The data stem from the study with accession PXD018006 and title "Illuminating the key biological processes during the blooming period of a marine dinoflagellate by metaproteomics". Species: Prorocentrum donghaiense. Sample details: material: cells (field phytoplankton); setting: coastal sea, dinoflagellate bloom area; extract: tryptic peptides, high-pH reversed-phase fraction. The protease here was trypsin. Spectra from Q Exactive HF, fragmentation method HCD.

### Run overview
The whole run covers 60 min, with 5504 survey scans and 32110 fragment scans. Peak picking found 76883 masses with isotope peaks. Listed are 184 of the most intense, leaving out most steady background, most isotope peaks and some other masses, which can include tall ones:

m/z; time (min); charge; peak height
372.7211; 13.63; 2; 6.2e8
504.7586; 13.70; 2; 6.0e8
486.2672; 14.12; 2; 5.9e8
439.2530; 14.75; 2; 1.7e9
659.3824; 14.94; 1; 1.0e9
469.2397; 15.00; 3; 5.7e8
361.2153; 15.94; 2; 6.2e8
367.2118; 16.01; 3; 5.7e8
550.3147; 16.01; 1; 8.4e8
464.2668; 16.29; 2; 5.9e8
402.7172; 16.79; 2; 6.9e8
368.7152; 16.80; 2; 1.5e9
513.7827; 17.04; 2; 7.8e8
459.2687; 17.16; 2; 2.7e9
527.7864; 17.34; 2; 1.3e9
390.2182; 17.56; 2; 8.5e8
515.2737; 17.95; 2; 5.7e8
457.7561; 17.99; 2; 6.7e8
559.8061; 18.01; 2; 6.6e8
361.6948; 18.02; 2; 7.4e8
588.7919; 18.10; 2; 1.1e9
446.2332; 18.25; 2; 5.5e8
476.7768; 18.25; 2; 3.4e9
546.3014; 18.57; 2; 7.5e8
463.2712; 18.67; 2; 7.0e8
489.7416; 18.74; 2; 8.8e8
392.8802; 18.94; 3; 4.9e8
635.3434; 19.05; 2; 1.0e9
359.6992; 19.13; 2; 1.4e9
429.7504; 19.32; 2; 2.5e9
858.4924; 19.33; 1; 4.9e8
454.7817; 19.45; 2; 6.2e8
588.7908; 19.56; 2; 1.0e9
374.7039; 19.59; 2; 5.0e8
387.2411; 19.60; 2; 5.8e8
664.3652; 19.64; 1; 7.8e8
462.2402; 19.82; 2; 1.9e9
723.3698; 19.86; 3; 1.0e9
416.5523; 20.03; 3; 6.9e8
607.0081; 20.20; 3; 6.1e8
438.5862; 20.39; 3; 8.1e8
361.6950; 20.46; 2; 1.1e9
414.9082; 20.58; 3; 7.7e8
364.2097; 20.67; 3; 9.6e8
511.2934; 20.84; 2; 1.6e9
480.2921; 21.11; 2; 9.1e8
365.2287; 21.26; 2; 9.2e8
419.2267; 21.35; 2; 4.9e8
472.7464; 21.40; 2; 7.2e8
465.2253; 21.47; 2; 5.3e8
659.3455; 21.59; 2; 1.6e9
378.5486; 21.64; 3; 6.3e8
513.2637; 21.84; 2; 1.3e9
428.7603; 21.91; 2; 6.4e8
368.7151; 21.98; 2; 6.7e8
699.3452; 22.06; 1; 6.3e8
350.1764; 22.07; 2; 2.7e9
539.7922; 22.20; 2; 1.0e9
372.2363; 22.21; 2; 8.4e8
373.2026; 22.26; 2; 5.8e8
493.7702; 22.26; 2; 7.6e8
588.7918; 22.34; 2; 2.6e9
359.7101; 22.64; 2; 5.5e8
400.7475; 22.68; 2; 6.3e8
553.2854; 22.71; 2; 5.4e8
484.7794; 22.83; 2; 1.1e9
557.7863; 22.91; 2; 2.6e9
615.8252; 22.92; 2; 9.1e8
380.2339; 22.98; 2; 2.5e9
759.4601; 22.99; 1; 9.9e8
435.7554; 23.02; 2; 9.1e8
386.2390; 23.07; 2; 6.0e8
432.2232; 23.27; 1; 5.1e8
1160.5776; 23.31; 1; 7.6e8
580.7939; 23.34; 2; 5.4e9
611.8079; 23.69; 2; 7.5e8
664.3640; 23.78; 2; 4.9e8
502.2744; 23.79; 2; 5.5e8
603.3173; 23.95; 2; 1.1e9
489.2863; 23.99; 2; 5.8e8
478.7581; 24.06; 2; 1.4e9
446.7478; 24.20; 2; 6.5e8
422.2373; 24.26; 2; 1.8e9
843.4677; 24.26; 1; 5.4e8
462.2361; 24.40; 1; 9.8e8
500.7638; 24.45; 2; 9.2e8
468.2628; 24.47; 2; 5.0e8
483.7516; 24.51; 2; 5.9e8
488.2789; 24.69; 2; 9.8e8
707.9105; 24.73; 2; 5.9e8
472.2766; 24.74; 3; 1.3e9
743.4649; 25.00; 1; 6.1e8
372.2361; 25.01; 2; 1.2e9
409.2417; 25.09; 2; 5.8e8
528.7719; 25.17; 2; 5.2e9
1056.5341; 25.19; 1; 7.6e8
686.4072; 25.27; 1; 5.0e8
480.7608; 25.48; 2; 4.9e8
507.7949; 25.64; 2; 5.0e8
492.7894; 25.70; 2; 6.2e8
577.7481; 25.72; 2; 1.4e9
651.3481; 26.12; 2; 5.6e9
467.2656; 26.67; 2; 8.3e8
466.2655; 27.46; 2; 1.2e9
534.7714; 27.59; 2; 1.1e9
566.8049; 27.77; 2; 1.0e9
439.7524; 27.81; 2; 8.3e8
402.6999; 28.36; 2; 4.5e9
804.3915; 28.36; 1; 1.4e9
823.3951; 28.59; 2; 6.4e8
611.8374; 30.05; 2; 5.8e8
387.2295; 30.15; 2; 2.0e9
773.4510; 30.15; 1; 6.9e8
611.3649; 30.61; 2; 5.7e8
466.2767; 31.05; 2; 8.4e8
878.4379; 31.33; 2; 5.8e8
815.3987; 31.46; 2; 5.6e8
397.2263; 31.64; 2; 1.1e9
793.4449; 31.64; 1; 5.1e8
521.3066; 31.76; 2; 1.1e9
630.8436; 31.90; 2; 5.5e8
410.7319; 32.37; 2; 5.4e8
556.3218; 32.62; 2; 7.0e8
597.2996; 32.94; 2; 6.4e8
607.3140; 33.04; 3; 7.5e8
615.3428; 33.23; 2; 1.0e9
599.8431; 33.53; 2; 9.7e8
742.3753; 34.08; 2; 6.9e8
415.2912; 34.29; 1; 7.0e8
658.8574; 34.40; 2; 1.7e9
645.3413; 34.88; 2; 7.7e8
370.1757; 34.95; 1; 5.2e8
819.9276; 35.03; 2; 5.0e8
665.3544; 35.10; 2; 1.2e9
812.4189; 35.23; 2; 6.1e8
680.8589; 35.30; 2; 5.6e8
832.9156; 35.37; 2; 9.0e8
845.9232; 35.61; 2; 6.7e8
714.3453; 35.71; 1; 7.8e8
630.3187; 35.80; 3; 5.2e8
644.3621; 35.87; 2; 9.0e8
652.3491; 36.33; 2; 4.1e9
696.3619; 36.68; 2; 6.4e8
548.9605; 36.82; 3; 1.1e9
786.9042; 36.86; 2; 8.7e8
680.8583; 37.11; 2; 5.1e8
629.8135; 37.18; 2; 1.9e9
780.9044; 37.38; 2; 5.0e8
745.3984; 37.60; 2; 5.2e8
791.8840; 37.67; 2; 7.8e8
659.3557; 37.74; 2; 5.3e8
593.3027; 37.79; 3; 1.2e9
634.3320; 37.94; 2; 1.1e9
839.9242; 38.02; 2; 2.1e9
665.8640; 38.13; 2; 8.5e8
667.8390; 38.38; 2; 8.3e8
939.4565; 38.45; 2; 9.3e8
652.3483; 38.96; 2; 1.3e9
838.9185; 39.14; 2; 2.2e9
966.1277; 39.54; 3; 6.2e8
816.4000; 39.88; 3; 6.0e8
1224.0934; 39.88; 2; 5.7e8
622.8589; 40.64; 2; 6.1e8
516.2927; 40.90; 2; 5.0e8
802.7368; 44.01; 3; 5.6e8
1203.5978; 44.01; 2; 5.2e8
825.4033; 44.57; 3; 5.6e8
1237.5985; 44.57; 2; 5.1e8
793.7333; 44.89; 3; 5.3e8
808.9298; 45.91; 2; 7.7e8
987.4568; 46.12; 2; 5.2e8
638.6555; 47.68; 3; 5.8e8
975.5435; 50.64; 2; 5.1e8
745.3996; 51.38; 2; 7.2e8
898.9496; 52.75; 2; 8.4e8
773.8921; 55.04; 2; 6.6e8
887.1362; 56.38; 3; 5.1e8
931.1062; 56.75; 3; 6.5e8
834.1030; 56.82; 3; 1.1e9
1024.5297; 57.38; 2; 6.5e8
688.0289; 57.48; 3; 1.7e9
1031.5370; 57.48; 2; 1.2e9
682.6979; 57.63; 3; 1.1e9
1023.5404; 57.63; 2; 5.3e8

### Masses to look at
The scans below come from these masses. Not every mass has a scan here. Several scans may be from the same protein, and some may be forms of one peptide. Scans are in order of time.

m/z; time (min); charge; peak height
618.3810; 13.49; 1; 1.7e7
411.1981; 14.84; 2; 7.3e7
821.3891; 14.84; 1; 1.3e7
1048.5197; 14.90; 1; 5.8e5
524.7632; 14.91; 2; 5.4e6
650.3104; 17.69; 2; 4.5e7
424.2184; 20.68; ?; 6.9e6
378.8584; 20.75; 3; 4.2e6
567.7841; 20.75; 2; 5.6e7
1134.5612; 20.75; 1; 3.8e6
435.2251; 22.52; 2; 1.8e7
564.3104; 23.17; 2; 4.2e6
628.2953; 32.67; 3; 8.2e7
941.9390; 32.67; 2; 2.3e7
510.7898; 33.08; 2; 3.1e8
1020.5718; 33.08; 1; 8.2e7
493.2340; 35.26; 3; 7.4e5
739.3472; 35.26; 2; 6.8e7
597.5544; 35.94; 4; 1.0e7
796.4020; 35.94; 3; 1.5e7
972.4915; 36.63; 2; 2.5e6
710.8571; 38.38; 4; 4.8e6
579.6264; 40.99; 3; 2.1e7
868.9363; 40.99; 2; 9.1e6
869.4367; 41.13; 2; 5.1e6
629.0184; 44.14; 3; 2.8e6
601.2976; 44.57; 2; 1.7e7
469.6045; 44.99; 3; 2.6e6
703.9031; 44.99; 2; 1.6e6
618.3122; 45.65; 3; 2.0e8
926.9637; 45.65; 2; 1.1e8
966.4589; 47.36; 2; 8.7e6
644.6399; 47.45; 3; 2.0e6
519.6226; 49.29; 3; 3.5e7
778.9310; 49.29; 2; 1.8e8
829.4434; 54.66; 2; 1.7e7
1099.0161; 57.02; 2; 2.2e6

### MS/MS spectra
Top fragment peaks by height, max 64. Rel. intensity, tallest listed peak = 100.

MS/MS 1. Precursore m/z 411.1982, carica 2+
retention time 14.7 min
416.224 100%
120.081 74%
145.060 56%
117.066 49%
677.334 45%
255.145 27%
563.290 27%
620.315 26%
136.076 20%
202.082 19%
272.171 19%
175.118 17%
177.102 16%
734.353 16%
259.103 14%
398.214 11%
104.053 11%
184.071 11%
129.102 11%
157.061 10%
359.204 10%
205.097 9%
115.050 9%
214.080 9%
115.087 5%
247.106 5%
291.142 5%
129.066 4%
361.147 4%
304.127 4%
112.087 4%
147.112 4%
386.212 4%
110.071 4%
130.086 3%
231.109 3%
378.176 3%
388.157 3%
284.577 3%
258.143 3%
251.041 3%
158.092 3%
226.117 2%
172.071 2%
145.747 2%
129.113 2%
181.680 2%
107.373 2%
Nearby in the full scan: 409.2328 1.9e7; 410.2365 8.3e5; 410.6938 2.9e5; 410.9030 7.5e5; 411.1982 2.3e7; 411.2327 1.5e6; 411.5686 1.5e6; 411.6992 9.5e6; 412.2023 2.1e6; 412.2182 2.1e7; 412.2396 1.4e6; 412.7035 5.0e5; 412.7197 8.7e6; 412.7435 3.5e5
Interpreted peaks:
- imm R-NH3, 112.087
- internal GG, 115.050
- a2, 117.066
- imm F, 120.081
- imm R, 129.113
- b2, 145.060
- y1-NH3, 158.092
- internal GGG, 172.071
- y1, 175.118
- internal GF-CO, 177.102
- b3-H2O, 184.071
- b3, 202.082
- internal GF, 205.097
- a4, 231.109
- y2-NH3, 255.145
- b4, 259.103
- y2, 272.171
- y3, 359.204
- b5-H2O, 388.157
- y4-H2O, 398.214
- y4, 416.224
- y5, 563.290
- y6, 620.315
- y7, 677.334
- y8, 734.353
Match: SGGGFGSPR (99%)

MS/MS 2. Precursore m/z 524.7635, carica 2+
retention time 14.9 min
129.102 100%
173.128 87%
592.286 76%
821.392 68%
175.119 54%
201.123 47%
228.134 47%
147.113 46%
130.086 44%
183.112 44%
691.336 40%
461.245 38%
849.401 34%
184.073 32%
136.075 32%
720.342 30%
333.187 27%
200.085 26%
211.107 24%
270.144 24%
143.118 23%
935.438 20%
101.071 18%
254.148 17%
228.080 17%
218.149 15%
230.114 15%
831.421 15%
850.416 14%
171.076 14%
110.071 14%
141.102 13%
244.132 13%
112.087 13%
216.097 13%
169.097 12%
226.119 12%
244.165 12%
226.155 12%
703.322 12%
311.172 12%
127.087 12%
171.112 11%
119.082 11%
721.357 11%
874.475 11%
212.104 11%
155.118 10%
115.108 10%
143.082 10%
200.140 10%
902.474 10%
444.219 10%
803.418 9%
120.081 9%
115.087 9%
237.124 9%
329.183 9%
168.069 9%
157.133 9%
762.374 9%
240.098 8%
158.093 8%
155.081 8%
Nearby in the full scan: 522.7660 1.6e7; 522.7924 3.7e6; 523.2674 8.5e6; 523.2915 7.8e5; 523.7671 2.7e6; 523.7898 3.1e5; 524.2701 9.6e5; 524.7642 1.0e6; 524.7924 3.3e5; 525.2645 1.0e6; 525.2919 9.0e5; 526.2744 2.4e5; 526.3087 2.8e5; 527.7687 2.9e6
Interpreted peaks:
- imm Q, 101.071
- imm R-NH3, 112.087
- y1-NH3, 158.093
- y1, 175.119
- a2, 200.140
- b2-NH3, 211.107
- b2, 228.134
- b3-H2O, 311.172
- b3, 329.183
- y3, 333.187
- y4-NH3, 444.219
- y4, 461.245
- y5, 592.286
- y6-NH3, 703.322
- y6, 720.342
- y7, 821.392
- y8, 935.438
Match: LNTQMQSAR (99%)

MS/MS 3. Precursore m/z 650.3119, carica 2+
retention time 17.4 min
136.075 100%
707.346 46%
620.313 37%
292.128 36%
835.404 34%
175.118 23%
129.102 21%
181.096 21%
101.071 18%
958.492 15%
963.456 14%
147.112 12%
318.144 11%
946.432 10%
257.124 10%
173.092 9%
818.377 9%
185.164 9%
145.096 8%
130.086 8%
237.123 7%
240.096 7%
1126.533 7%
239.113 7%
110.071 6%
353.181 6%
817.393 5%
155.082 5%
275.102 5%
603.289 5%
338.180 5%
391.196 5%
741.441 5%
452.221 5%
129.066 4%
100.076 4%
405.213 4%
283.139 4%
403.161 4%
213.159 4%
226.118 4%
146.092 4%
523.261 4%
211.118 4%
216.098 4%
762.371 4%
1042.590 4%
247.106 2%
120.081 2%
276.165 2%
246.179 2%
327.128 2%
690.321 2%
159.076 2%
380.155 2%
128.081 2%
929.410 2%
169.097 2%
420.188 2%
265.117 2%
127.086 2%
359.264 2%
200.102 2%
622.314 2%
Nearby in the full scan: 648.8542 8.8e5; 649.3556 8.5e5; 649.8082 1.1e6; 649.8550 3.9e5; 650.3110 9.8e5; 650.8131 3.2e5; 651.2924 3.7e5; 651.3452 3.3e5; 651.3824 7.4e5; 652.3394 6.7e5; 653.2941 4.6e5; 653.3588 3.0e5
Interpreted peaks:
- imm Q, 101.071
- imm Y, 136.075
- a2, 145.096
- b2-H2O, 155.082
- internal PA, 169.097
- b2, 173.092
- y1, 175.118
- internal QS, 216.098
- internal TY-CO, 237.123
- internal TY-H2O, 247.106
- internal QQ, 257.124
- internal TY, 265.117
- internal PAN, 283.139
- internal YQ, 292.128
- b3-H2O, 318.144
- y2, 338.180
- internal YQQ, 420.188
- y3, 452.221
- y4, 523.261
- y5-NH3, 603.289
- y5, 620.313
- y6-NH3, 690.321
- y6, 707.346
- y7-H2O, 817.393
- y7-NH3, 818.377
- y7, 835.404
- y8-NH3, 946.432
- y8, 963.456
- y9, 1126.533
Match: ATYQQSPANYR as its M+1 isotope (99%)

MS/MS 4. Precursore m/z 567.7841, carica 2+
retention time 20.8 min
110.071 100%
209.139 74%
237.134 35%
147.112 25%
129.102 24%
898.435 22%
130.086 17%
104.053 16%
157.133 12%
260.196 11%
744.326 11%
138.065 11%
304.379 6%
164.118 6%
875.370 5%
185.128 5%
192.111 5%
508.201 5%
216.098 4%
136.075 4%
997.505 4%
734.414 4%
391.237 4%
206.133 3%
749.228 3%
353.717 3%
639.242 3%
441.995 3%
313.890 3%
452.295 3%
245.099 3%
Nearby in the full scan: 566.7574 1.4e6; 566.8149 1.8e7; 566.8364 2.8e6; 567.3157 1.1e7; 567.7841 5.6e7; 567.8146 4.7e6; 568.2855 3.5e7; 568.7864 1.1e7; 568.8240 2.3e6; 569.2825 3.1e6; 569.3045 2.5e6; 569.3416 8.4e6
Interpreted peaks:
- imm M, 104.053
- imm H, 110.071
- y1-H2O, 129.102
- y1-NH3, 130.086
- imm Y, 136.075
- y1, 147.112
- a2, 209.139
- b2, 237.134
- y2, 260.196
- y3, 391.237
- b7, 744.326
- b8, 875.370
- y8, 898.435
- y9, 997.505
Match: HVSGEYAMLK (99%)

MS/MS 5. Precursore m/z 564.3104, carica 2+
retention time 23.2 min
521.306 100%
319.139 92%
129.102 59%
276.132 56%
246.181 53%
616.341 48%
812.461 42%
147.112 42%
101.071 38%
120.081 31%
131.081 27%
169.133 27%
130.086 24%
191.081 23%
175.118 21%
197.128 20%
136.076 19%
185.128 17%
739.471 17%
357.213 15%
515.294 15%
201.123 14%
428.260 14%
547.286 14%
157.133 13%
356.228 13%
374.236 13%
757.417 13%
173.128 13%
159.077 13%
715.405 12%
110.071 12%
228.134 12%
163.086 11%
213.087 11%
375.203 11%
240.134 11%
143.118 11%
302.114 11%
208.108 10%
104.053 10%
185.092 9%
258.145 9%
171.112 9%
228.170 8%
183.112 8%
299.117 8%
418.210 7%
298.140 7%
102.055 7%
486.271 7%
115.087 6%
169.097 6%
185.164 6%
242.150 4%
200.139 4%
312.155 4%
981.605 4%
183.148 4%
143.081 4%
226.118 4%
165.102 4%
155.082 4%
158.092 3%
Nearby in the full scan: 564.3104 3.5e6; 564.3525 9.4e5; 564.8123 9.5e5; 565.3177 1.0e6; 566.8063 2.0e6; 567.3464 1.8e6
Interpreted peaks:
- y1-NH3, 158.092
- a2, 173.128
- y1, 175.118
- b2-H2O, 183.112
- b2, 201.123
- b3-H2O, 298.140
- y4, 428.260
- y5, 515.294
- y6, 616.341
- y7, 715.405
- y8, 812.461
Match: LSDPVTSPVGR (90%)

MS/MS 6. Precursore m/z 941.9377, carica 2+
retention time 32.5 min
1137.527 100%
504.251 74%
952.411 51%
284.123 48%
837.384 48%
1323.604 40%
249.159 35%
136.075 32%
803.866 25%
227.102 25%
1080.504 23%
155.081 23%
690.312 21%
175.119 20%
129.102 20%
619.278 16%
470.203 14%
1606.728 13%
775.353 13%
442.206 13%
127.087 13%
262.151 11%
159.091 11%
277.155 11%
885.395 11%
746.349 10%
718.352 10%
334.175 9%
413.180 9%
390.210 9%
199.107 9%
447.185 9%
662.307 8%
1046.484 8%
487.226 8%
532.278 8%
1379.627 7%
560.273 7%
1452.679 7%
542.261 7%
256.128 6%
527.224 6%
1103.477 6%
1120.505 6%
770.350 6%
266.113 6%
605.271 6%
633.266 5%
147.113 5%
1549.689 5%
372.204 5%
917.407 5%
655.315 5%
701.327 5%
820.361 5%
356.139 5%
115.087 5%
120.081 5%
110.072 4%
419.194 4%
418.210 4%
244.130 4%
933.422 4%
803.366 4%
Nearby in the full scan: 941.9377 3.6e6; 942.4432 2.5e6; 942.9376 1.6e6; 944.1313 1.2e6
Interpreted peaks:
- imm F, 120.081
- internal GP-CO, 127.087
- imm Y, 136.075
- internal GP, 155.081
- imm W, 159.091
- y1, 175.119
- internal PE-CO, 199.107
- internal PE, 227.102
- internal KD, 244.130
- a2, 249.159
- y2, 262.151
- internal GPE-H2O, 266.113
- b2, 277.155
- internal GPE, 284.123
- b3, 334.175
- internal WGK, 372.204
- y3, 390.210
- internal PEW, 413.180
- internal YGPE, 447.185
- internal GPEW, 470.203
- y4-NH3, 487.226
- y4, 504.251
- a5, 532.278
- b5-H2O, 542.261
- b5, 560.273
- y5, 619.278
- y11++, 662.307
- y6, 690.312
- a6, 718.352
- b6, 746.349
- y13++, 775.353
- b7, 803.366
- y14++, 803.866
- y7-NH3, 820.361
- y7, 837.384
- y15++, 885.395
- prec-NH3++, 933.422
- y8, 952.411
- b9, 1046.484
- y9, 1080.504
- y10-NH3, 1120.505
- y10, 1137.527
- y11, 1323.604
- b12, 1379.627
- y13, 1549.689
- y14, 1606.728
Match: LYGPEWGKDFADNQSR (99%)

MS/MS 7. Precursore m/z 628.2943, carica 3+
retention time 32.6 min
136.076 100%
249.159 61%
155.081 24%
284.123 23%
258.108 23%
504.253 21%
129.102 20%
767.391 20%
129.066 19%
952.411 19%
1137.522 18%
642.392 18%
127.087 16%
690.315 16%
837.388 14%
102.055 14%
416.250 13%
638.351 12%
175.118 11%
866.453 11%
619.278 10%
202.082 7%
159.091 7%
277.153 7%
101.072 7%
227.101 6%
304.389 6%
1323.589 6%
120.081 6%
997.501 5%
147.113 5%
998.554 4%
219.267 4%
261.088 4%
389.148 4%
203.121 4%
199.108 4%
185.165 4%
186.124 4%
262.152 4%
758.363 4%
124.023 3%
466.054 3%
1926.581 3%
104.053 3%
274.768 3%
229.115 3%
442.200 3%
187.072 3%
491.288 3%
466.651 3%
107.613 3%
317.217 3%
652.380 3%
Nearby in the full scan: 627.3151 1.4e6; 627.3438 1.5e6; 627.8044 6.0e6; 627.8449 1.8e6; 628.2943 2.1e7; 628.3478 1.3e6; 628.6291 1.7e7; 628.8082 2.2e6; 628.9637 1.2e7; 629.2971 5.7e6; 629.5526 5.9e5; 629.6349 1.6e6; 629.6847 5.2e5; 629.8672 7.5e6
The same neutral mass as scan 6, at another charge and at about the same time. The peaks in common include scan 6's y2, y4, y5, y6, y7, y8, y10 and y11.
Interpreted peaks:
- imm Q, 101.072
- imm E, 102.055
- imm F, 120.081
- internal GP-CO, 127.087
- imm Y, 136.076
- internal GP, 155.081
- imm W, 159.091
- y1, 175.118
- internal GK, 186.124
- internal AD, 187.072
- internal PE-CO, 199.108
- internal PE, 227.101
- a2, 249.159
- y2, 262.152
- b2, 277.153
- internal GPE, 284.123
- y4, 504.253
- y5, 619.278
- y6, 690.315
- y7, 837.388
- y8, 952.411
- y10, 1137.522
- y11, 1323.589
Match: LYGPEWGKDFADNQSR (99%)

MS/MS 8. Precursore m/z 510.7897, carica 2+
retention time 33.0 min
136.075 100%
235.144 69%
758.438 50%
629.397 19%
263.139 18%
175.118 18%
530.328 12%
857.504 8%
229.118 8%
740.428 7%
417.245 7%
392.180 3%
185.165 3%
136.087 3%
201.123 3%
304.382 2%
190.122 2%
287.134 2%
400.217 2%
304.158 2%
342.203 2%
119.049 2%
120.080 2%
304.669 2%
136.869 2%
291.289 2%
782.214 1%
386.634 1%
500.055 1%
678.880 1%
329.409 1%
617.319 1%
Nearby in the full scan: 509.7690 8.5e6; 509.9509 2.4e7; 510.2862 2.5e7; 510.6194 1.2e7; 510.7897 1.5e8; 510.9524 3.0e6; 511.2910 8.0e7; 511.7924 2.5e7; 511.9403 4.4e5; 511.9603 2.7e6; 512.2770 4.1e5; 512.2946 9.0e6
Interpreted peaks:
- imm Y, 136.075
- y1, 175.118
- internal VE-CO, 201.123
- internal VE, 229.118
- a2, 235.144
- b2, 263.139
- y2-NH3, 287.134
- y2, 304.158
- internal EVL, 342.203
- b3, 392.180
- y3-NH3, 400.217
- y3, 417.245
- y4, 530.328
- y5, 629.397
- y6-H2O, 740.428
- y6, 758.438
- y7, 857.504
Match: YVEVLLER (99%)

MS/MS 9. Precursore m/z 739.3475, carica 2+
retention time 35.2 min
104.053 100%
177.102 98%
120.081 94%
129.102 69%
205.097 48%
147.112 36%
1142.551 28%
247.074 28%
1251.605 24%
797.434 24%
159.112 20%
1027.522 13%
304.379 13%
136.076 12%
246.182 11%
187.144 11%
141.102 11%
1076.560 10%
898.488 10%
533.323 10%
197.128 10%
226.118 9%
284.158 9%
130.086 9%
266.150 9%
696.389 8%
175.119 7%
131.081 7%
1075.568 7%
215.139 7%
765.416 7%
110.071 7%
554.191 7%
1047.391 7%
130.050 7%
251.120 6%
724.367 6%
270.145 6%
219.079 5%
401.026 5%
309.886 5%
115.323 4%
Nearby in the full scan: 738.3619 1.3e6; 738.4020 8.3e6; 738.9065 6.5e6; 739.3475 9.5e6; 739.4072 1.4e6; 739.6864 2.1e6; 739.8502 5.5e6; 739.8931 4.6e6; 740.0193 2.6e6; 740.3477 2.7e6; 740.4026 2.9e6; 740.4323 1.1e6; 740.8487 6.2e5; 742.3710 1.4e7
Interpreted peaks:
- imm M, 104.053
- imm F, 120.081
- y1-H2O, 129.102
- y1-NH3, 130.086
- imm Y, 136.076
- y1, 147.112
- a2, 177.102
- b2, 205.097
- internal MD-CO, 219.079
- y2, 246.182
- internal MD, 247.074
- y5, 533.323
- y6, 696.389
- y7, 797.434
- y8, 898.488
- y9, 1027.522
- y10, 1142.551
Match: GFMDETTYTSVVK (99%)

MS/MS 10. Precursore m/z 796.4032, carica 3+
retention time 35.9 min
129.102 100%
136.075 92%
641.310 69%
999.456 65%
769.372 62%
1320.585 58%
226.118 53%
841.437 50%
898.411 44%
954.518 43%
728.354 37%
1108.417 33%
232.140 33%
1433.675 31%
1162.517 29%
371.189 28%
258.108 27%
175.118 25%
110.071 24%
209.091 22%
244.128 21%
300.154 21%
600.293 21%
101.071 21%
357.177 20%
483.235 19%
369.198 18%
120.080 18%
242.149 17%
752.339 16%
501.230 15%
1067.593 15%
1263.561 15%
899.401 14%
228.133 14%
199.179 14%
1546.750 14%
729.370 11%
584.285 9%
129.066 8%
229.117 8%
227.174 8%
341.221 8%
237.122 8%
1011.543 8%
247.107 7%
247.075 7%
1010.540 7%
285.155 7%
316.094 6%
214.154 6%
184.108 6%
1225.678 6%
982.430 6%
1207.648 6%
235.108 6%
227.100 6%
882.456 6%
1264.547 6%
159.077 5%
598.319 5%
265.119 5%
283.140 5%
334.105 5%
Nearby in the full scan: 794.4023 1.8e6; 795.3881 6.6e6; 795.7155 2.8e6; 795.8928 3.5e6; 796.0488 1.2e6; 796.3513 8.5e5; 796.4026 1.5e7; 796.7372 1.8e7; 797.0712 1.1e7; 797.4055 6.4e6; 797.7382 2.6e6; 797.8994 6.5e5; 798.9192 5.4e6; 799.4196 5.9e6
Interpreted peaks:
- imm Q, 101.071
- imm H, 110.071
- internal GA, 129.066
- imm Y, 136.075
- internal GT, 159.077
- y1, 175.118
- internal IL-CO, 199.179
- internal QI-CO, 214.154
- b2-H2O, 226.118
- b2-NH3, 227.100
- internal IL, 227.174
- internal VQ, 228.133
- internal EV, 229.117
- y2, 232.140
- internal TY-CO, 237.122
- internal QI, 242.149
- b2, 244.128
- internal TY-H2O, 247.107
- internal EQ, 258.108
- internal TY, 265.119
- b3-H2O, 283.140
- internal AEV, 300.154
- internal EVQ, 357.177
- y3, 369.198
- y4, 483.235
- b5, 501.230
- y5, 584.285
- b6, 600.293
- y6, 641.310
- b7, 728.354
- y7-NH3, 752.339
- y7, 769.372
- b8, 841.437
- y8, 898.411
- b9, 954.518
- y9-NH3, 982.430
- y9, 999.456
- b10, 1067.593
- y10, 1162.517
- b12-H2O, 1207.648
- b12, 1225.678
- y11, 1263.561
- y12, 1320.585
- y13, 1433.675
- y14, 1546.750
Match: DKGAEVQILLGTYTEQGTNHGR (98%)

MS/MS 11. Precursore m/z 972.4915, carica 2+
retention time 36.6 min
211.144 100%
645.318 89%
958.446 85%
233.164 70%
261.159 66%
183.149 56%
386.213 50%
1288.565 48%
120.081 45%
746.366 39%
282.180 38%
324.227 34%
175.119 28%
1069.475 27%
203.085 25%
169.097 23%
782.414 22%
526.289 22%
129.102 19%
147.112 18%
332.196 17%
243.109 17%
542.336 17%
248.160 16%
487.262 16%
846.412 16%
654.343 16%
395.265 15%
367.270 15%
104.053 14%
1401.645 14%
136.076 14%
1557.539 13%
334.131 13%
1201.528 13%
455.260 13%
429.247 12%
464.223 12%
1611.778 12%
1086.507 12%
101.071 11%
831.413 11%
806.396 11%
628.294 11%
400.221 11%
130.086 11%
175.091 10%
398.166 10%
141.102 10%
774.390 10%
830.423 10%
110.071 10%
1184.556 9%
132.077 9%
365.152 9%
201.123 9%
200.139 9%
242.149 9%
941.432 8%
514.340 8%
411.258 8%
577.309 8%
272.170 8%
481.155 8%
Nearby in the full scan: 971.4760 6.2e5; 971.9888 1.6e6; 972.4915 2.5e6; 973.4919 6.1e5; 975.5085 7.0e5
Interpreted peaks:
- imm Q, 101.071
- imm F, 120.081
- y1-H2O, 129.102
- y1-NH3, 130.086
- internal AP-CO, 141.102
- y1, 147.112
- internal AP, 169.097
- internal PL-CO, 183.149
- internal VT, 201.123
- internal PL, 211.144
- a2, 233.164
- y2, 248.160
- b2, 261.159
- internal IAP, 282.180
- b3, 332.196
- internal IAPL, 395.265
- internal PGNE, 398.166
- internal PLVT, 411.258
- b4, 429.247
- a5, 514.340
- internal PLVTD, 526.289
- b5, 542.336
- y6-NH3, 628.294
- y6, 645.318
- internal PLVTDQ, 654.343
- y7, 746.366
- y15++, 806.396
- y9, 958.446
- y10-NH3, 1069.475
- y10, 1086.507
- y11, 1201.528
- y13, 1401.645
- y15, 1611.778
Match: FIAPLVTDQPDTPGNETK as its M+1 isotope (99%)

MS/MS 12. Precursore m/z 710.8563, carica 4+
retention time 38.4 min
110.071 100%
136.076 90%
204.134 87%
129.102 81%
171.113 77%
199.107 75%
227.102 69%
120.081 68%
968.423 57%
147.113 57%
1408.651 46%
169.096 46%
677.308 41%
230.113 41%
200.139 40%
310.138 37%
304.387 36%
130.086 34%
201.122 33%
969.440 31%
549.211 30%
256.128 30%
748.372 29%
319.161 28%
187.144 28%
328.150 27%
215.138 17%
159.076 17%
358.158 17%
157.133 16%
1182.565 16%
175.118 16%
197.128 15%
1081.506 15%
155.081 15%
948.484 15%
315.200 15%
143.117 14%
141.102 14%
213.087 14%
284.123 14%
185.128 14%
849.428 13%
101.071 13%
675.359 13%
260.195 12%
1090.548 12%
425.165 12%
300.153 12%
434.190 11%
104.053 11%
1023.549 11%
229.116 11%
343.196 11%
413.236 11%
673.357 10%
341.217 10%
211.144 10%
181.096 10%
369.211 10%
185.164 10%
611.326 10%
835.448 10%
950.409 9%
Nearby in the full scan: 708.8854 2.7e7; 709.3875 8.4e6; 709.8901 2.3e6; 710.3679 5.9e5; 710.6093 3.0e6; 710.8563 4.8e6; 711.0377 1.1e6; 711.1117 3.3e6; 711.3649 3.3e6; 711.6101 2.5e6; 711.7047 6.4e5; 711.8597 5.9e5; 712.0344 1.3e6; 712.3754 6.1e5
Interpreted peaks:
- imm Q, 101.071
- imm H, 110.071
- y1-H2O, 129.102
- y1-NH3, 130.086
- imm Y, 136.076
- y1, 147.113
- internal PG, 155.081
- internal AI-CO, 157.133
- internal SA, 159.076
- a2, 171.113
- b2-H2O, 181.096
- internal AI, 185.128
- internal TI-CO, 187.144
- internal TI-H2O, 197.128
- b2, 199.107
- internal LS, 201.122
- y2, 204.134
- internal DP, 213.087
- internal TI, 215.138
- internal PE, 227.102
- internal LD, 229.116
- internal SAA, 230.113
- b3, 256.128
- internal PET-H2O, 310.138
- y3, 319.161
- internal PET, 328.150
- a4, 341.217
- internal LSAA, 343.196
- b4, 369.211
- internal AILD, 413.236
- y4, 434.190
- y5, 549.211
- y6, 677.308
- y8-H2O, 950.409
- y8, 968.423
- y9, 1081.506
- y10, 1182.565
- y12, 1408.651
Match: TPGINEHLSAAILDPETIYQKDDDGK (99%)

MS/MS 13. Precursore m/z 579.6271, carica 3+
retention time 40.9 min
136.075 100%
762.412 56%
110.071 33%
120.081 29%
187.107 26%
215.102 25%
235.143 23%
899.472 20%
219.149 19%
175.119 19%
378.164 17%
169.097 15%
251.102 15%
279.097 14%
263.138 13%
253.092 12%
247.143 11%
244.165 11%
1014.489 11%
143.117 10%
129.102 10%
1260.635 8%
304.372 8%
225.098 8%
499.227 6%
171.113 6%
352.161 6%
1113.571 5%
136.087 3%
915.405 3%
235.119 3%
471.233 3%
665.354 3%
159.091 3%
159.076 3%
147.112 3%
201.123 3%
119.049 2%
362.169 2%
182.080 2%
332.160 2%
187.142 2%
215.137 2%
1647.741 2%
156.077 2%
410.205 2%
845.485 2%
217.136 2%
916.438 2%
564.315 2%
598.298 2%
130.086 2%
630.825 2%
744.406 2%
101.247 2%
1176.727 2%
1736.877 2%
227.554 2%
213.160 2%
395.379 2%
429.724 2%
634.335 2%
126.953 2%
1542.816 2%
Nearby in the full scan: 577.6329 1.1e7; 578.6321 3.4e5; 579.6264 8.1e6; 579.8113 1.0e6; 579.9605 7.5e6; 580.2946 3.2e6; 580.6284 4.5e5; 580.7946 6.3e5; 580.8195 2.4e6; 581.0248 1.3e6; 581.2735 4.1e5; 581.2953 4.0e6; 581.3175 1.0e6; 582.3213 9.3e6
Interpreted peaks:
- imm H, 110.071
- imm F, 120.081
- imm Y, 136.075
- y1, 175.119
- a2, 187.107
- b2, 215.102
- internal VF-CO, 219.149
- internal DH-CO, 225.098
- internal HP, 235.119
- internal YV-CO, 235.143
- internal VF, 247.143
- internal DY-CO, 251.102
- internal DH, 253.092
- internal YV, 263.138
- internal DY, 279.097
- internal VDH, 352.161
- internal FVD, 362.169
- b3, 378.164
- internal YVF, 410.205
- internal FVDH, 499.227
- y4, 564.315
- y10++, 630.825
- y5, 665.354
- y6-H2O, 744.406
- y6, 762.412
- y7, 899.472
- y8, 1014.489
- y9, 1113.571
- y10, 1260.635
Match: VDYVFVDHPTFLER (99%)

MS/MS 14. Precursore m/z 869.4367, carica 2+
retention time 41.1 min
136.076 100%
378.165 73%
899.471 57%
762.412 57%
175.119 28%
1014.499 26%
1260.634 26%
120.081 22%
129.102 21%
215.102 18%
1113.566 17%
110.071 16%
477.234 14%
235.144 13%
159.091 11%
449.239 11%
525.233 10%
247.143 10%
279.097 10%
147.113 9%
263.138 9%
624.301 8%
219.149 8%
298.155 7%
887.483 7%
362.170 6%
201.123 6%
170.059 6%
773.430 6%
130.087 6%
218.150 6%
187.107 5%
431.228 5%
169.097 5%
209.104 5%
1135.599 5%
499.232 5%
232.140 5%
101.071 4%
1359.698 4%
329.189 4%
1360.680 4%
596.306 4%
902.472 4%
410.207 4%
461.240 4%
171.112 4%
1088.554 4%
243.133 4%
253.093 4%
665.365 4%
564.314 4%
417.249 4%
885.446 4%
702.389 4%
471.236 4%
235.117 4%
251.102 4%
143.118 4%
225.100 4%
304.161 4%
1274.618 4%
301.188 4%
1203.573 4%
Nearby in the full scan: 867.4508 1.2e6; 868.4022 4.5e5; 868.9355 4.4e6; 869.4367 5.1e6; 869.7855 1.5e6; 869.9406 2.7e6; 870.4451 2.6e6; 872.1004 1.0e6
Interpreted peaks:
- imm H, 110.071
- imm F, 120.081
- imm Y, 136.076
- y1, 175.119
- a2, 187.107
- b2, 215.102
- internal VF-CO, 219.149
- internal DH-CO, 225.100
- internal HP, 235.117
- internal YV-CO, 235.144
- internal LE, 243.133
- internal VF, 247.143
- internal DY-CO, 251.102
- internal DH, 253.093
- internal YV, 263.138
- internal DY, 279.097
- y2, 304.161
- internal FVD, 362.170
- b3, 378.165
- internal YVF, 410.207
- y3, 417.249
- a4, 449.239
- internal VFVD, 461.240
- b4, 477.234
- internal FVDH, 499.232
- internal DYVF, 525.233
- y4, 564.314
- a5, 596.306
- b5, 624.301
- y5, 665.365
- y6, 762.412
- y7, 899.471
- y8, 1014.499
- y9, 1113.566
- y10, 1260.634
- y11, 1359.698
Match: VDYVFVDHPTFLER as its M+1 isotope (99%)

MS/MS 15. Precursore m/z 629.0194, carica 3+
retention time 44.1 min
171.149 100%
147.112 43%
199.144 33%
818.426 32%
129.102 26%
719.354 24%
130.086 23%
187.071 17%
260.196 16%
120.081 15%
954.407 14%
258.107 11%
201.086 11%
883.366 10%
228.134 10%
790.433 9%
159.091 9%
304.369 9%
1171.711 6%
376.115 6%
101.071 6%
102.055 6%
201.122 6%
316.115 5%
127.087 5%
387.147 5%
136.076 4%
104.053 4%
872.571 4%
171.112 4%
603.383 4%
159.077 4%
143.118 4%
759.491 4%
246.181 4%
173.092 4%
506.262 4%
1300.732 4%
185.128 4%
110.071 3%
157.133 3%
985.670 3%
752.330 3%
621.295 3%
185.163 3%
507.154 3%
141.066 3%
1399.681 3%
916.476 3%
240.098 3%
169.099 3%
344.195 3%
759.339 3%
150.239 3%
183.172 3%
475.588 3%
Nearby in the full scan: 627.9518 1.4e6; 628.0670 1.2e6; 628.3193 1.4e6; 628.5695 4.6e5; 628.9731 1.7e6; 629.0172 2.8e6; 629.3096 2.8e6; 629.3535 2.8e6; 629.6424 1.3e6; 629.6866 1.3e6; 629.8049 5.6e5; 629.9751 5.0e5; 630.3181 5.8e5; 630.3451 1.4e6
Interpreted peaks:
- imm E, 102.055
- imm F, 120.081
- y1-H2O, 129.102
- y1-NH3, 130.086
- internal VA-CO, 143.118
- y1, 147.112
- internal AD-CO, 159.077
- internal VA, 171.112
- a2, 171.149
- internal AE-CO, 173.092
- internal AD, 187.071
- b2, 199.144
- internal AE, 201.086
- internal ADA, 258.107
- y2, 260.196
- internal DAE, 316.115
- internal PFV, 344.195
- y5, 603.383
- y6, 759.491
- y7, 872.571
- y8, 985.670
- y10, 1171.711
Match: VVADAEEGELLRPFVLK (99%)

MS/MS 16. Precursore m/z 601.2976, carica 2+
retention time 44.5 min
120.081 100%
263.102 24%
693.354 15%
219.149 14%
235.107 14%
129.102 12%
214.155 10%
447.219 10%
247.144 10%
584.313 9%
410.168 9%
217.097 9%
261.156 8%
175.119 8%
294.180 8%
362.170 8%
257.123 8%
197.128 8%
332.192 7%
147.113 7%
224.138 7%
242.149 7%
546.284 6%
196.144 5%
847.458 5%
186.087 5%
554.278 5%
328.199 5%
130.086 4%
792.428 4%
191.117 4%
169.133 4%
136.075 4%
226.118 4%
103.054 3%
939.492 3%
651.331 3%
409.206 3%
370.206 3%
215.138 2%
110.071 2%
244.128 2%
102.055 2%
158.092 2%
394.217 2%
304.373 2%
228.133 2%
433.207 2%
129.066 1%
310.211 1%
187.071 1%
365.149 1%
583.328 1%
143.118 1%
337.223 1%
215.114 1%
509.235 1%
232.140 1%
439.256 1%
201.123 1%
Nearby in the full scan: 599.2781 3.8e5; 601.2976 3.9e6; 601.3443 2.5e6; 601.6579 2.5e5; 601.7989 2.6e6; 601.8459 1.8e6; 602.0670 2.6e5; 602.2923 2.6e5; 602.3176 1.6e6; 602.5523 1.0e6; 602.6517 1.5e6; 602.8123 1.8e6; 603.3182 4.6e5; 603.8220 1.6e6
Interpreted peaks:
- imm F, 120.081
- y1-H2O, 129.102
- y1-NH3, 130.086
- y1, 147.113
- internal AN-CO, 158.092
- internal AN, 186.087
- internal DA, 187.071
- internal FV-CO, 219.149
- a2, 235.107
- y2-NH3, 244.128
- internal FV, 247.144
- y2, 261.156
- b2, 263.102
- y3, 332.192
- internal DFV, 362.170
- b3, 410.168
- internal FVDA, 433.207
- y4, 447.219
- b4, 509.235
- y5, 546.284
- y6, 693.354
- y7, 792.428
- y8, 939.492
Match: FDFVFVDANK (99%)

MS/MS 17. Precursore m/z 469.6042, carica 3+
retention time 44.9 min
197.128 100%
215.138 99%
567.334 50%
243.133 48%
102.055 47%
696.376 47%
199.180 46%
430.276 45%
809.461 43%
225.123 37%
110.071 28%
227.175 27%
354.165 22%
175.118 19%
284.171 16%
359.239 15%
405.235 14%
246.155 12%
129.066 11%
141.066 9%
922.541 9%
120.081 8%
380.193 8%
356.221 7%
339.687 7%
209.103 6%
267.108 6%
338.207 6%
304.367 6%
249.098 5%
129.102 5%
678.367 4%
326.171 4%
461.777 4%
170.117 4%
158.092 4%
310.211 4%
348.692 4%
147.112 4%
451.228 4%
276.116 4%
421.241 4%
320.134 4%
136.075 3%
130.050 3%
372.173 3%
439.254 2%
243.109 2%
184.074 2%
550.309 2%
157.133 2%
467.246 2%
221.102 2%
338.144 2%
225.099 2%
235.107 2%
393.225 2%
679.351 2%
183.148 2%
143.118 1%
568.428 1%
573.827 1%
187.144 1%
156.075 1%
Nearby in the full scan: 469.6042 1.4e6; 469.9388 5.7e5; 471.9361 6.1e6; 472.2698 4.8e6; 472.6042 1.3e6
Interpreted peaks:
- a1, 102.055
- imm H, 110.071
- y1-NH3, 158.092
- y1, 175.118
- internal LL-CO, 199.180
- internal HA, 209.103
- a2, 215.138
- b2-H2O, 225.123
- internal LL, 227.175
- b2, 243.133
- y2, 246.155
- internal EH-H2O, 249.098
- internal EH, 267.108
- y5++, 284.171
- internal EHA-H2O, 320.134
- internal EHA, 338.144
- y6-H2O++, 339.687
- y6++, 348.692
- b3-H2O, 354.165
- y3, 359.239
- b3, 372.173
- internal LEH, 380.193
- internal HALA, 393.225
- y7++, 405.235
- y4, 430.276
- internal LEHA, 451.228
- y8++, 461.777
- b4-H2O, 467.246
- y5-NH3, 550.309
- y5, 567.334
- y6-H2O, 678.367
- y6-NH3, 679.351
- y6, 696.376
- y7, 809.461
- y8, 922.541
Match: ELELLLEHALAR (99%)

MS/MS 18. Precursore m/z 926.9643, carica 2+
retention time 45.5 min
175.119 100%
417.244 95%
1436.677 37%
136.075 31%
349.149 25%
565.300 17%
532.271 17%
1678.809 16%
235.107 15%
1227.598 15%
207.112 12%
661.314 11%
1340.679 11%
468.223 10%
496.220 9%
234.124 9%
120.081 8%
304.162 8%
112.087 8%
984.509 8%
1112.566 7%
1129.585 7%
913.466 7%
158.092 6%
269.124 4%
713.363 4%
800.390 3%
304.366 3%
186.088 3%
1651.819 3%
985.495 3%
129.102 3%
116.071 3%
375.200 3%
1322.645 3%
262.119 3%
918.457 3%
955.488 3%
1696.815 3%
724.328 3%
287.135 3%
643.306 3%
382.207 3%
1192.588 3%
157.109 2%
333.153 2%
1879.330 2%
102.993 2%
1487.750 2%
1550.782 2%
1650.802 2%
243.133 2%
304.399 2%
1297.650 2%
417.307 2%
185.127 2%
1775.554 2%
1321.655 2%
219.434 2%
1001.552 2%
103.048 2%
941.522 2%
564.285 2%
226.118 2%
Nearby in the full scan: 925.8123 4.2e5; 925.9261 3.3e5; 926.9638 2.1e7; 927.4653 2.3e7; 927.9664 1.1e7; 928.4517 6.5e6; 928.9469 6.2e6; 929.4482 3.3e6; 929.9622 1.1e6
Interpreted peaks:
- imm R-NH3, 112.087
- imm F, 120.081
- imm Y, 136.075
- y1-H2O, 157.109
- y1-NH3, 158.092
- y1, 175.119
- internal AL, 185.127
- internal AN, 186.088
- a2, 207.112
- internal NF-CO, 234.124
- b2, 235.107
- internal LE, 243.133
- internal NF, 262.119
- y2-NH3, 287.135
- y2, 304.162
- internal ANF, 333.153
- b3, 349.149
- internal NFL, 375.200
- y3, 417.244
- a4, 468.223
- b4, 496.220
- y4, 532.271
- y9++, 565.300
- y5-H2O, 643.306
- y5, 661.314
- b6, 724.328
- y6-NH3, 800.390
- y7-NH3, 913.466
- prec-NH3++, 918.457
- y8-NH3, 984.509
- y9-NH3, 1112.566
- y9, 1129.585
- y10-NH3, 1227.598
- b11, 1321.655
- y11-NH3, 1340.679
- b12, 1436.677
- y12-NH3, 1487.750
- a14, 1650.802
- a14 isotope, 1651.819
- b14, 1678.809
Match: YANFLDQALREDLER (99%)

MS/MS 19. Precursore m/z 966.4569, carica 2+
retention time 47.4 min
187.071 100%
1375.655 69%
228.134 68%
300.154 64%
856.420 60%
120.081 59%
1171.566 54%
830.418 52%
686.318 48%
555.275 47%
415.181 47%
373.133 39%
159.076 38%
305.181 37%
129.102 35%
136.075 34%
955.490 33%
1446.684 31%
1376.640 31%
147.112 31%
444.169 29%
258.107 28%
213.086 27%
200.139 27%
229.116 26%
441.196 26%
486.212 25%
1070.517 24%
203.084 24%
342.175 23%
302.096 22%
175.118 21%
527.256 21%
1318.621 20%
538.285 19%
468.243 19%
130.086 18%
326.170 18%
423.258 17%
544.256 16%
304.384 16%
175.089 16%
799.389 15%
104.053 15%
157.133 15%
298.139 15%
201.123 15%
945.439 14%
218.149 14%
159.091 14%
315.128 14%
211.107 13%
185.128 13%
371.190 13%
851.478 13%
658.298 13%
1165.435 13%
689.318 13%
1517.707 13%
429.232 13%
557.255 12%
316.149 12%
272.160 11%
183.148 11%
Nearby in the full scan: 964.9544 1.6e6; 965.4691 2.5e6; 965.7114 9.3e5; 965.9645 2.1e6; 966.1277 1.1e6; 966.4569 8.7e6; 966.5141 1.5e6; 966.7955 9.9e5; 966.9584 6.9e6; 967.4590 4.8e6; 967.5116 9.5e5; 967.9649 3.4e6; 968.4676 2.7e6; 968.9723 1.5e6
Interpreted peaks:
- imm M, 104.053
- imm F, 120.081
- y1-H2O, 129.102
- y1-NH3, 130.086
- imm Y, 136.075
- y1, 147.112
- internal AL-CO, 157.133
- a2, 159.076
- internal AL, 185.128
- b2, 187.071
- y2-H2O, 200.139
- y2-NH3, 201.123
- y2, 218.149
- internal LD, 229.116
- internal DAA, 258.107
- a3, 272.160
- internal TDV-H2O, 298.139
- b3, 300.154
- y3, 305.181
- internal DAAG, 315.128
- internal TDV, 316.149
- internal ALDA, 371.190
- b4, 415.181
- y4, 468.243
- b5, 486.212
- y5, 555.275
- b6, 557.255
- y6, 686.318
- y7, 799.389
- y8, 856.420
- y9, 955.490
- y10, 1070.517
- y11, 1171.566
- y12, 1318.621
- y13, 1375.655
- y14, 1446.684
- y15, 1517.707
Match: DALDAAGFTDVGIMSYSAK (99%)

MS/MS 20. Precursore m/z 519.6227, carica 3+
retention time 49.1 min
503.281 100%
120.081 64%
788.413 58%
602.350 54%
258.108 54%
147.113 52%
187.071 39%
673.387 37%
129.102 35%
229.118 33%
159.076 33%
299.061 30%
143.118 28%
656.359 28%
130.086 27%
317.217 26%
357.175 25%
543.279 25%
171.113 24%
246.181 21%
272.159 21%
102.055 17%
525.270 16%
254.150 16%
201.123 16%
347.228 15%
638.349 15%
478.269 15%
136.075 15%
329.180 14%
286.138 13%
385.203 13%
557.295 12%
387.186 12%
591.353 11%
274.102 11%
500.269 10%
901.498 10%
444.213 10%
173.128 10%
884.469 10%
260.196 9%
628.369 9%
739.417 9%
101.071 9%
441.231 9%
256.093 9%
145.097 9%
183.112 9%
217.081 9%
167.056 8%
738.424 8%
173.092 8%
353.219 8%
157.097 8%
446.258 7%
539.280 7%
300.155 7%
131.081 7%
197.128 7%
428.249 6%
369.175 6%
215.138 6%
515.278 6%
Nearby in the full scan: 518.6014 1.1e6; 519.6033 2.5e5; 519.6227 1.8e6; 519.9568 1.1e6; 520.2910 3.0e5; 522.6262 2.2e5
Interpreted peaks:
- imm E, 102.055
- y1-H2O, 129.102
- y1-NH3, 130.086
- internal TG-CO, 131.081
- a2, 143.118
- y1, 147.113
- internal GV, 157.097
- internal TG, 159.076
- b2, 171.113
- internal DA, 187.071
- internal LD-CO, 201.123
- internal DT, 217.081
- internal LD, 229.118
- y2, 246.181
- internal TGL-H2O, 254.150
- internal DTG-H2O, 256.093
- internal GEA, 258.108
- internal TGL, 272.159
- internal DTG, 274.102
- internal DAV, 286.138
- internal LDA, 300.155
- y3, 317.217
- internal AVGE, 357.175
- b4, 385.203
- internal DTGL, 387.186
- y4-H2O, 428.249
- y4, 446.258
- y5, 503.281
- a6, 515.278
- b6-H2O, 525.270
- b6, 543.279
- y6, 602.350
- a7, 628.369
- b7-H2O, 638.349
- b7, 656.359
- y7, 673.387
- y8, 788.413
- b9, 884.469
- y9, 901.498
Match: LGVDTGLLDAVGEAVK (99%)

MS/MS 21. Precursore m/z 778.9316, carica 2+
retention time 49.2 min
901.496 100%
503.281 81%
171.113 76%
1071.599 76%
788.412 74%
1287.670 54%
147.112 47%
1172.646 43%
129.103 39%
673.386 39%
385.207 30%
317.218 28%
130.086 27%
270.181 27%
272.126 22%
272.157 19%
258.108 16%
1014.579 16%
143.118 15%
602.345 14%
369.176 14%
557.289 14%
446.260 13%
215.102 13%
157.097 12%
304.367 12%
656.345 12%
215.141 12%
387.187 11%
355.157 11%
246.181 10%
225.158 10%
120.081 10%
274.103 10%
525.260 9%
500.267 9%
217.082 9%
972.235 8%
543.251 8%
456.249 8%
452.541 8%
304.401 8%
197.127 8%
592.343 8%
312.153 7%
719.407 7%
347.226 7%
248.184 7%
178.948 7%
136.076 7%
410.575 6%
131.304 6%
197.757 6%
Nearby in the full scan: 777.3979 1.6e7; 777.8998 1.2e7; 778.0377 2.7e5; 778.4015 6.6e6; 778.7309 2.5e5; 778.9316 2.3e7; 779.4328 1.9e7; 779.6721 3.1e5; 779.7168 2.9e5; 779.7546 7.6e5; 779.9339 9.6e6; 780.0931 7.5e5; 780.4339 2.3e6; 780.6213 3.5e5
Same neutral mass as scan 20, at another charge and at about the same time. The peaks in common include that scan's y2, y3, y4, y5, y6, y7, y8 and y9.
Interpreted peaks:
- y1-H2O, 129.103
- y1-NH3, 130.086
- a2, 143.118
- y1, 147.112
- internal GV, 157.097
- b2, 171.113
- internal VD, 215.102
- internal DT, 217.082
- y2, 246.181
- internal GEA, 258.108
- b3, 270.181
- internal GVD, 272.126
- internal DTG, 274.103
- y3, 317.218
- b4, 385.207
- internal DTGL, 387.187
- y4, 446.260
- y5, 503.281
- b6-H2O, 525.260
- y6, 602.345
- y7, 673.386
- y8, 788.412
- y9, 901.496
- y10, 1014.579
- y11, 1071.599
- y12, 1172.646
- y13, 1287.670
Match: LGVDTGLLDAVGEAVK (99%)

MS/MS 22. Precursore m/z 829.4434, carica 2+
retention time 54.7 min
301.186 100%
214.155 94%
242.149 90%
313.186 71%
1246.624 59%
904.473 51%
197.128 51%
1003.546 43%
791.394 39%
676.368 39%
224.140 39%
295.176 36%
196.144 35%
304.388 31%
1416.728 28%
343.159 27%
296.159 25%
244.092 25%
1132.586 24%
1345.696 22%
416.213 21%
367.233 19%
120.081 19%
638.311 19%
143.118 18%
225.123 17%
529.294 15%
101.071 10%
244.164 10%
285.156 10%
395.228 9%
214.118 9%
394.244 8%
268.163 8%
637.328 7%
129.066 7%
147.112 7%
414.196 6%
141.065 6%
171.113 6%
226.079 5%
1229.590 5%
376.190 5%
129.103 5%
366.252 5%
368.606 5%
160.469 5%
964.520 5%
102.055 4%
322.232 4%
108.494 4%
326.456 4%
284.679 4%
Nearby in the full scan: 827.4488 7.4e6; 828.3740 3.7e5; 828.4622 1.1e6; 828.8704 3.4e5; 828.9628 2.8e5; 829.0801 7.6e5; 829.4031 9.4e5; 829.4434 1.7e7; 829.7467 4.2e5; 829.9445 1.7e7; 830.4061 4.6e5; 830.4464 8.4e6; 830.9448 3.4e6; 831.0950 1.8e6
Interpreted peaks: none made
Match: none found

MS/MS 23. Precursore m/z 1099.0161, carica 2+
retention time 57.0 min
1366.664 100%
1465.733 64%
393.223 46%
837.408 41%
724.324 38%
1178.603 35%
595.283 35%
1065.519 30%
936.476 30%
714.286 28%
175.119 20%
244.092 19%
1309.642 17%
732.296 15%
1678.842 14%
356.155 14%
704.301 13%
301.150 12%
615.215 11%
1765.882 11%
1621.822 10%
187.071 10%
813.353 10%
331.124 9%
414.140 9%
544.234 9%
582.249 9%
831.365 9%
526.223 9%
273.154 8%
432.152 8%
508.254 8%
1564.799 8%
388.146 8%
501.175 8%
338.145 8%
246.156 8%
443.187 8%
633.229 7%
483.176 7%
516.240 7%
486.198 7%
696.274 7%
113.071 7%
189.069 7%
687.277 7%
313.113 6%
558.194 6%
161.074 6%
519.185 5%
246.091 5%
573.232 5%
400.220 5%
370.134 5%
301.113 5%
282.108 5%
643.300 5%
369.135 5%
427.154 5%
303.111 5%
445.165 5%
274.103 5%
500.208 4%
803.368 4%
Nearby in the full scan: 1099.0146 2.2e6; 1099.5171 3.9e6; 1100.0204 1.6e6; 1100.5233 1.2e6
Interpreted peaks:
- a2, 161.074
- y1, 175.119
- internal GE, 187.071
- b2, 189.069
- internal GGE, 244.092
- b3, 246.091
- y2, 246.156
- internal GES, 274.103
- internal SGGV, 301.150
- b4, 303.111
- internal GGES, 331.124
- y3, 393.223
- b5-H2O, 414.140
- b5, 432.152
- b6-H2O, 501.175
- y4, 508.254
- b6, 519.185
- b7-H2O, 558.194
- y5, 595.283
- b8-H2O, 615.215
- b8, 633.229
- a9, 704.301
- b9-H2O, 714.286
- y6, 724.324
- b9, 732.296
- a10, 803.368
- b10-H2O, 813.353
- b10, 831.365
- y7, 837.408
- y8, 936.476
- y9, 1065.519
- y10, 1178.603
- y11, 1309.642
- y12, 1366.664
- y13, 1465.733
- y14, 1564.799
- y15, 1621.822
- y16, 1678.842
- y17, 1765.882
Match: GMGGESGGVVGMLEVIESDFAR (75%)

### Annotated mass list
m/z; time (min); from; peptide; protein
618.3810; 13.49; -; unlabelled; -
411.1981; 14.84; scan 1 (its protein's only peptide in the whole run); SGGGFGSPR; Uncharacterized protein (A0ABN9QIN9) (rests on one peptide)
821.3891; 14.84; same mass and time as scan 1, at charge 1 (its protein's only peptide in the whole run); SGGGFGSPR; Uncharacterized protein (A0ABN9QIN9) (rests on one peptide)
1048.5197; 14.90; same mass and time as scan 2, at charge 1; LNTQMQSAR; Uncharacterized protein (A0ABN9XD92)
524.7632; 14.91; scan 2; LNTQMQSAR; Uncharacterized protein (A0ABN9XD92)
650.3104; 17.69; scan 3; ATYQQSPANYR as its M+1 isotope; Delta-aminolevulinic acid dehydratase (A0ABN9X1D5)
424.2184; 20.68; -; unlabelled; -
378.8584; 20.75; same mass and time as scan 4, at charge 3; HVSGEYAMLK; Delta-aminolevulinic acid dehydratase (A0ABN9X1D5)
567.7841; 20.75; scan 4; HVSGEYAMLK; Delta-aminolevulinic acid dehydratase (A0ABN9X1D5)
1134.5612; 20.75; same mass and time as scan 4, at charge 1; HVSGEYAMLK; Delta-aminolevulinic acid dehydratase (A0ABN9X1D5)
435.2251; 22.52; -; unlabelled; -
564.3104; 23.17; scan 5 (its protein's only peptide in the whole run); LSDPVTSPVGR; SURF1-like protein (A0ABN9R991) (rests on one peptide)
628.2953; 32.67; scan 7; LYGPEWGKDFADNQSR; Granule-bound starch synthase 1, chloroplastic/amyloplastic (A0ABN9V1B6)
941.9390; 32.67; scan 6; LYGPEWGKDFADNQSR; Granule-bound starch synthase 1, chloroplastic/amyloplastic (A0ABN9V1B6)
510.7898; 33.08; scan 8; YVEVLLER; Caffeoyl-CoA O-methyltransferase (A0ABN9QDI3)
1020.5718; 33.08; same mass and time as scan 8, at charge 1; YVEVLLER; Caffeoyl-CoA O-methyltransferase (A0ABN9QDI3)
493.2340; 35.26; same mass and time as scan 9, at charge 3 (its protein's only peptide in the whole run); GFMDETTYTSVVK; sulfate adenylyltransferase (A0ABN9TD39) (rests on one peptide)
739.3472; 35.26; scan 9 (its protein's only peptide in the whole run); GFMDETTYTSVVK; sulfate adenylyltransferase (A0ABN9TD39) (rests on one peptide)
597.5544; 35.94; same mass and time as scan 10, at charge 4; DKGAEVQILLGTYTEQGTNHGR; Uncharacterized protein (A0ABN9XD92)
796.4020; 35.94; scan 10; DKGAEVQILLGTYTEQGTNHGR; Uncharacterized protein (A0ABN9XD92)
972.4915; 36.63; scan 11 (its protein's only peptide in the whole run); FIAPLVTDQPDTPGNETK as its M+1 isotope; Selenoprotein O (A0ABN9U719) (rests on one peptide)
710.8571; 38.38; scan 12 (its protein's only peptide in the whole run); TPGINEHLSAAILDPETIYQKDDDGK; a variant or close relative of fructose-bisphosphate aldolase (A0ABN9UAY1) (rests on one peptide)
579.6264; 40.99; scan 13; VDYVFVDHPTFLER; Granule-bound starch synthase 1, chloroplastic/amyloplastic (A0ABN9V1B6)
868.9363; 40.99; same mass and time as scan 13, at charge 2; VDYVFVDHPTFLER; Granule-bound starch synthase 1, chloroplastic/amyloplastic (A0ABN9V1B6)
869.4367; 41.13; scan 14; VDYVFVDHPTFLER as its M+1 isotope; Granule-bound starch synthase 1, chloroplastic/amyloplastic (A0ABN9V1B6)
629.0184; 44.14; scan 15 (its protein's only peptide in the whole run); VVADAEEGELLRPFVLK; Uncharacterized protein (A0ABN9ULG5) (rests on one peptide)
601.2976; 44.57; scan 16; FDFVFVDANK; Caffeoyl-CoA O-methyltransferase (A0ABN9QDI3)
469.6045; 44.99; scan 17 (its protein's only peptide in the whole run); ELELLLEHALAR; Selenoprotein O (A0ABN9U719) (rests on one peptide)
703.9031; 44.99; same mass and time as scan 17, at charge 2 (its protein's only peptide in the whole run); ELELLLEHALAR; Selenoprotein O (A0ABN9U719) (rests on one peptide)
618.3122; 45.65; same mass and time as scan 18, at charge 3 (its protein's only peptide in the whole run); YANFLDQALREDLER; 40S ribosomal protein S18 (A0ABN9UL79) (rests on one peptide)
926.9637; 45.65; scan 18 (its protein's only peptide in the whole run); YANFLDQALREDLER; 40S ribosomal protein S18 (A0ABN9UL79) (rests on one peptide)
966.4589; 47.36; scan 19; DALDAAGFTDVGIMSYSAK; Delta-aminolevulinic acid dehydratase (A0ABN9X1D5)
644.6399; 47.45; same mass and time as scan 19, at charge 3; DALDAAGFTDVGIMSYSAK; Delta-aminolevulinic acid dehydratase (A0ABN9X1D5)
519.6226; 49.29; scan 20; LGVDTGLLDAVGEAVK; Delta-aminolevulinic acid dehydratase (A0ABN9X1D5)
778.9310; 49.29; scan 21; LGVDTGLLDAVGEAVK; Delta-aminolevulinic acid dehydratase (A0ABN9X1D5)
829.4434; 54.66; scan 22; unlabelled; -
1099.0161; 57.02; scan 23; GMGGESGGVVGMLEVIESDFAR (uncertain); -

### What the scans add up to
- Scans 2 and 10: 2 peptides of Uncharacterized protein (PCOR1329_LOCUS74519, A0ABN9XD92, Prorocentrum cordatum). These scans cover residues 66-87 and 388-396 of its 461 residues.
- Scans 3, 4, 19, 20 and 21: 4 peptides of Delta-aminolevulinic acid dehydratase (PCOR1329_LOCUS72525, A0ABN9X1D5, Prorocentrum cordatum). These scans cover residues 286-301, 411-429, 459-469 and 513-522 of its 719 residues.
- Scans 6, 7, 13 and 14: 2 peptides of Granule-bound starch synthase 1, chloroplastic/amyloplastic (PCOR1329_LOCUS53679, A0ABN9V1B6, Prorocentrum cordatum). These scans cover residues 387-400 and 409-424 of its 843 residues.
- Scans 8 and 16: 2 peptides of Caffeoyl-CoA O-methyltransferase (PCOR1329_LOCUS10927, A0ABN9QDI3, Prorocentrum cordatum). These scans cover residues 244-253 and 259-266 of its 335 residues.
- Scans 11 and 17: 2 peptides of Selenoprotein O (PCOR1329_LOCUS45659, A0ABN9U719, Prorocentrum cordatum). These scans cover residues 94-111 and 877-888 of its 1177 residues.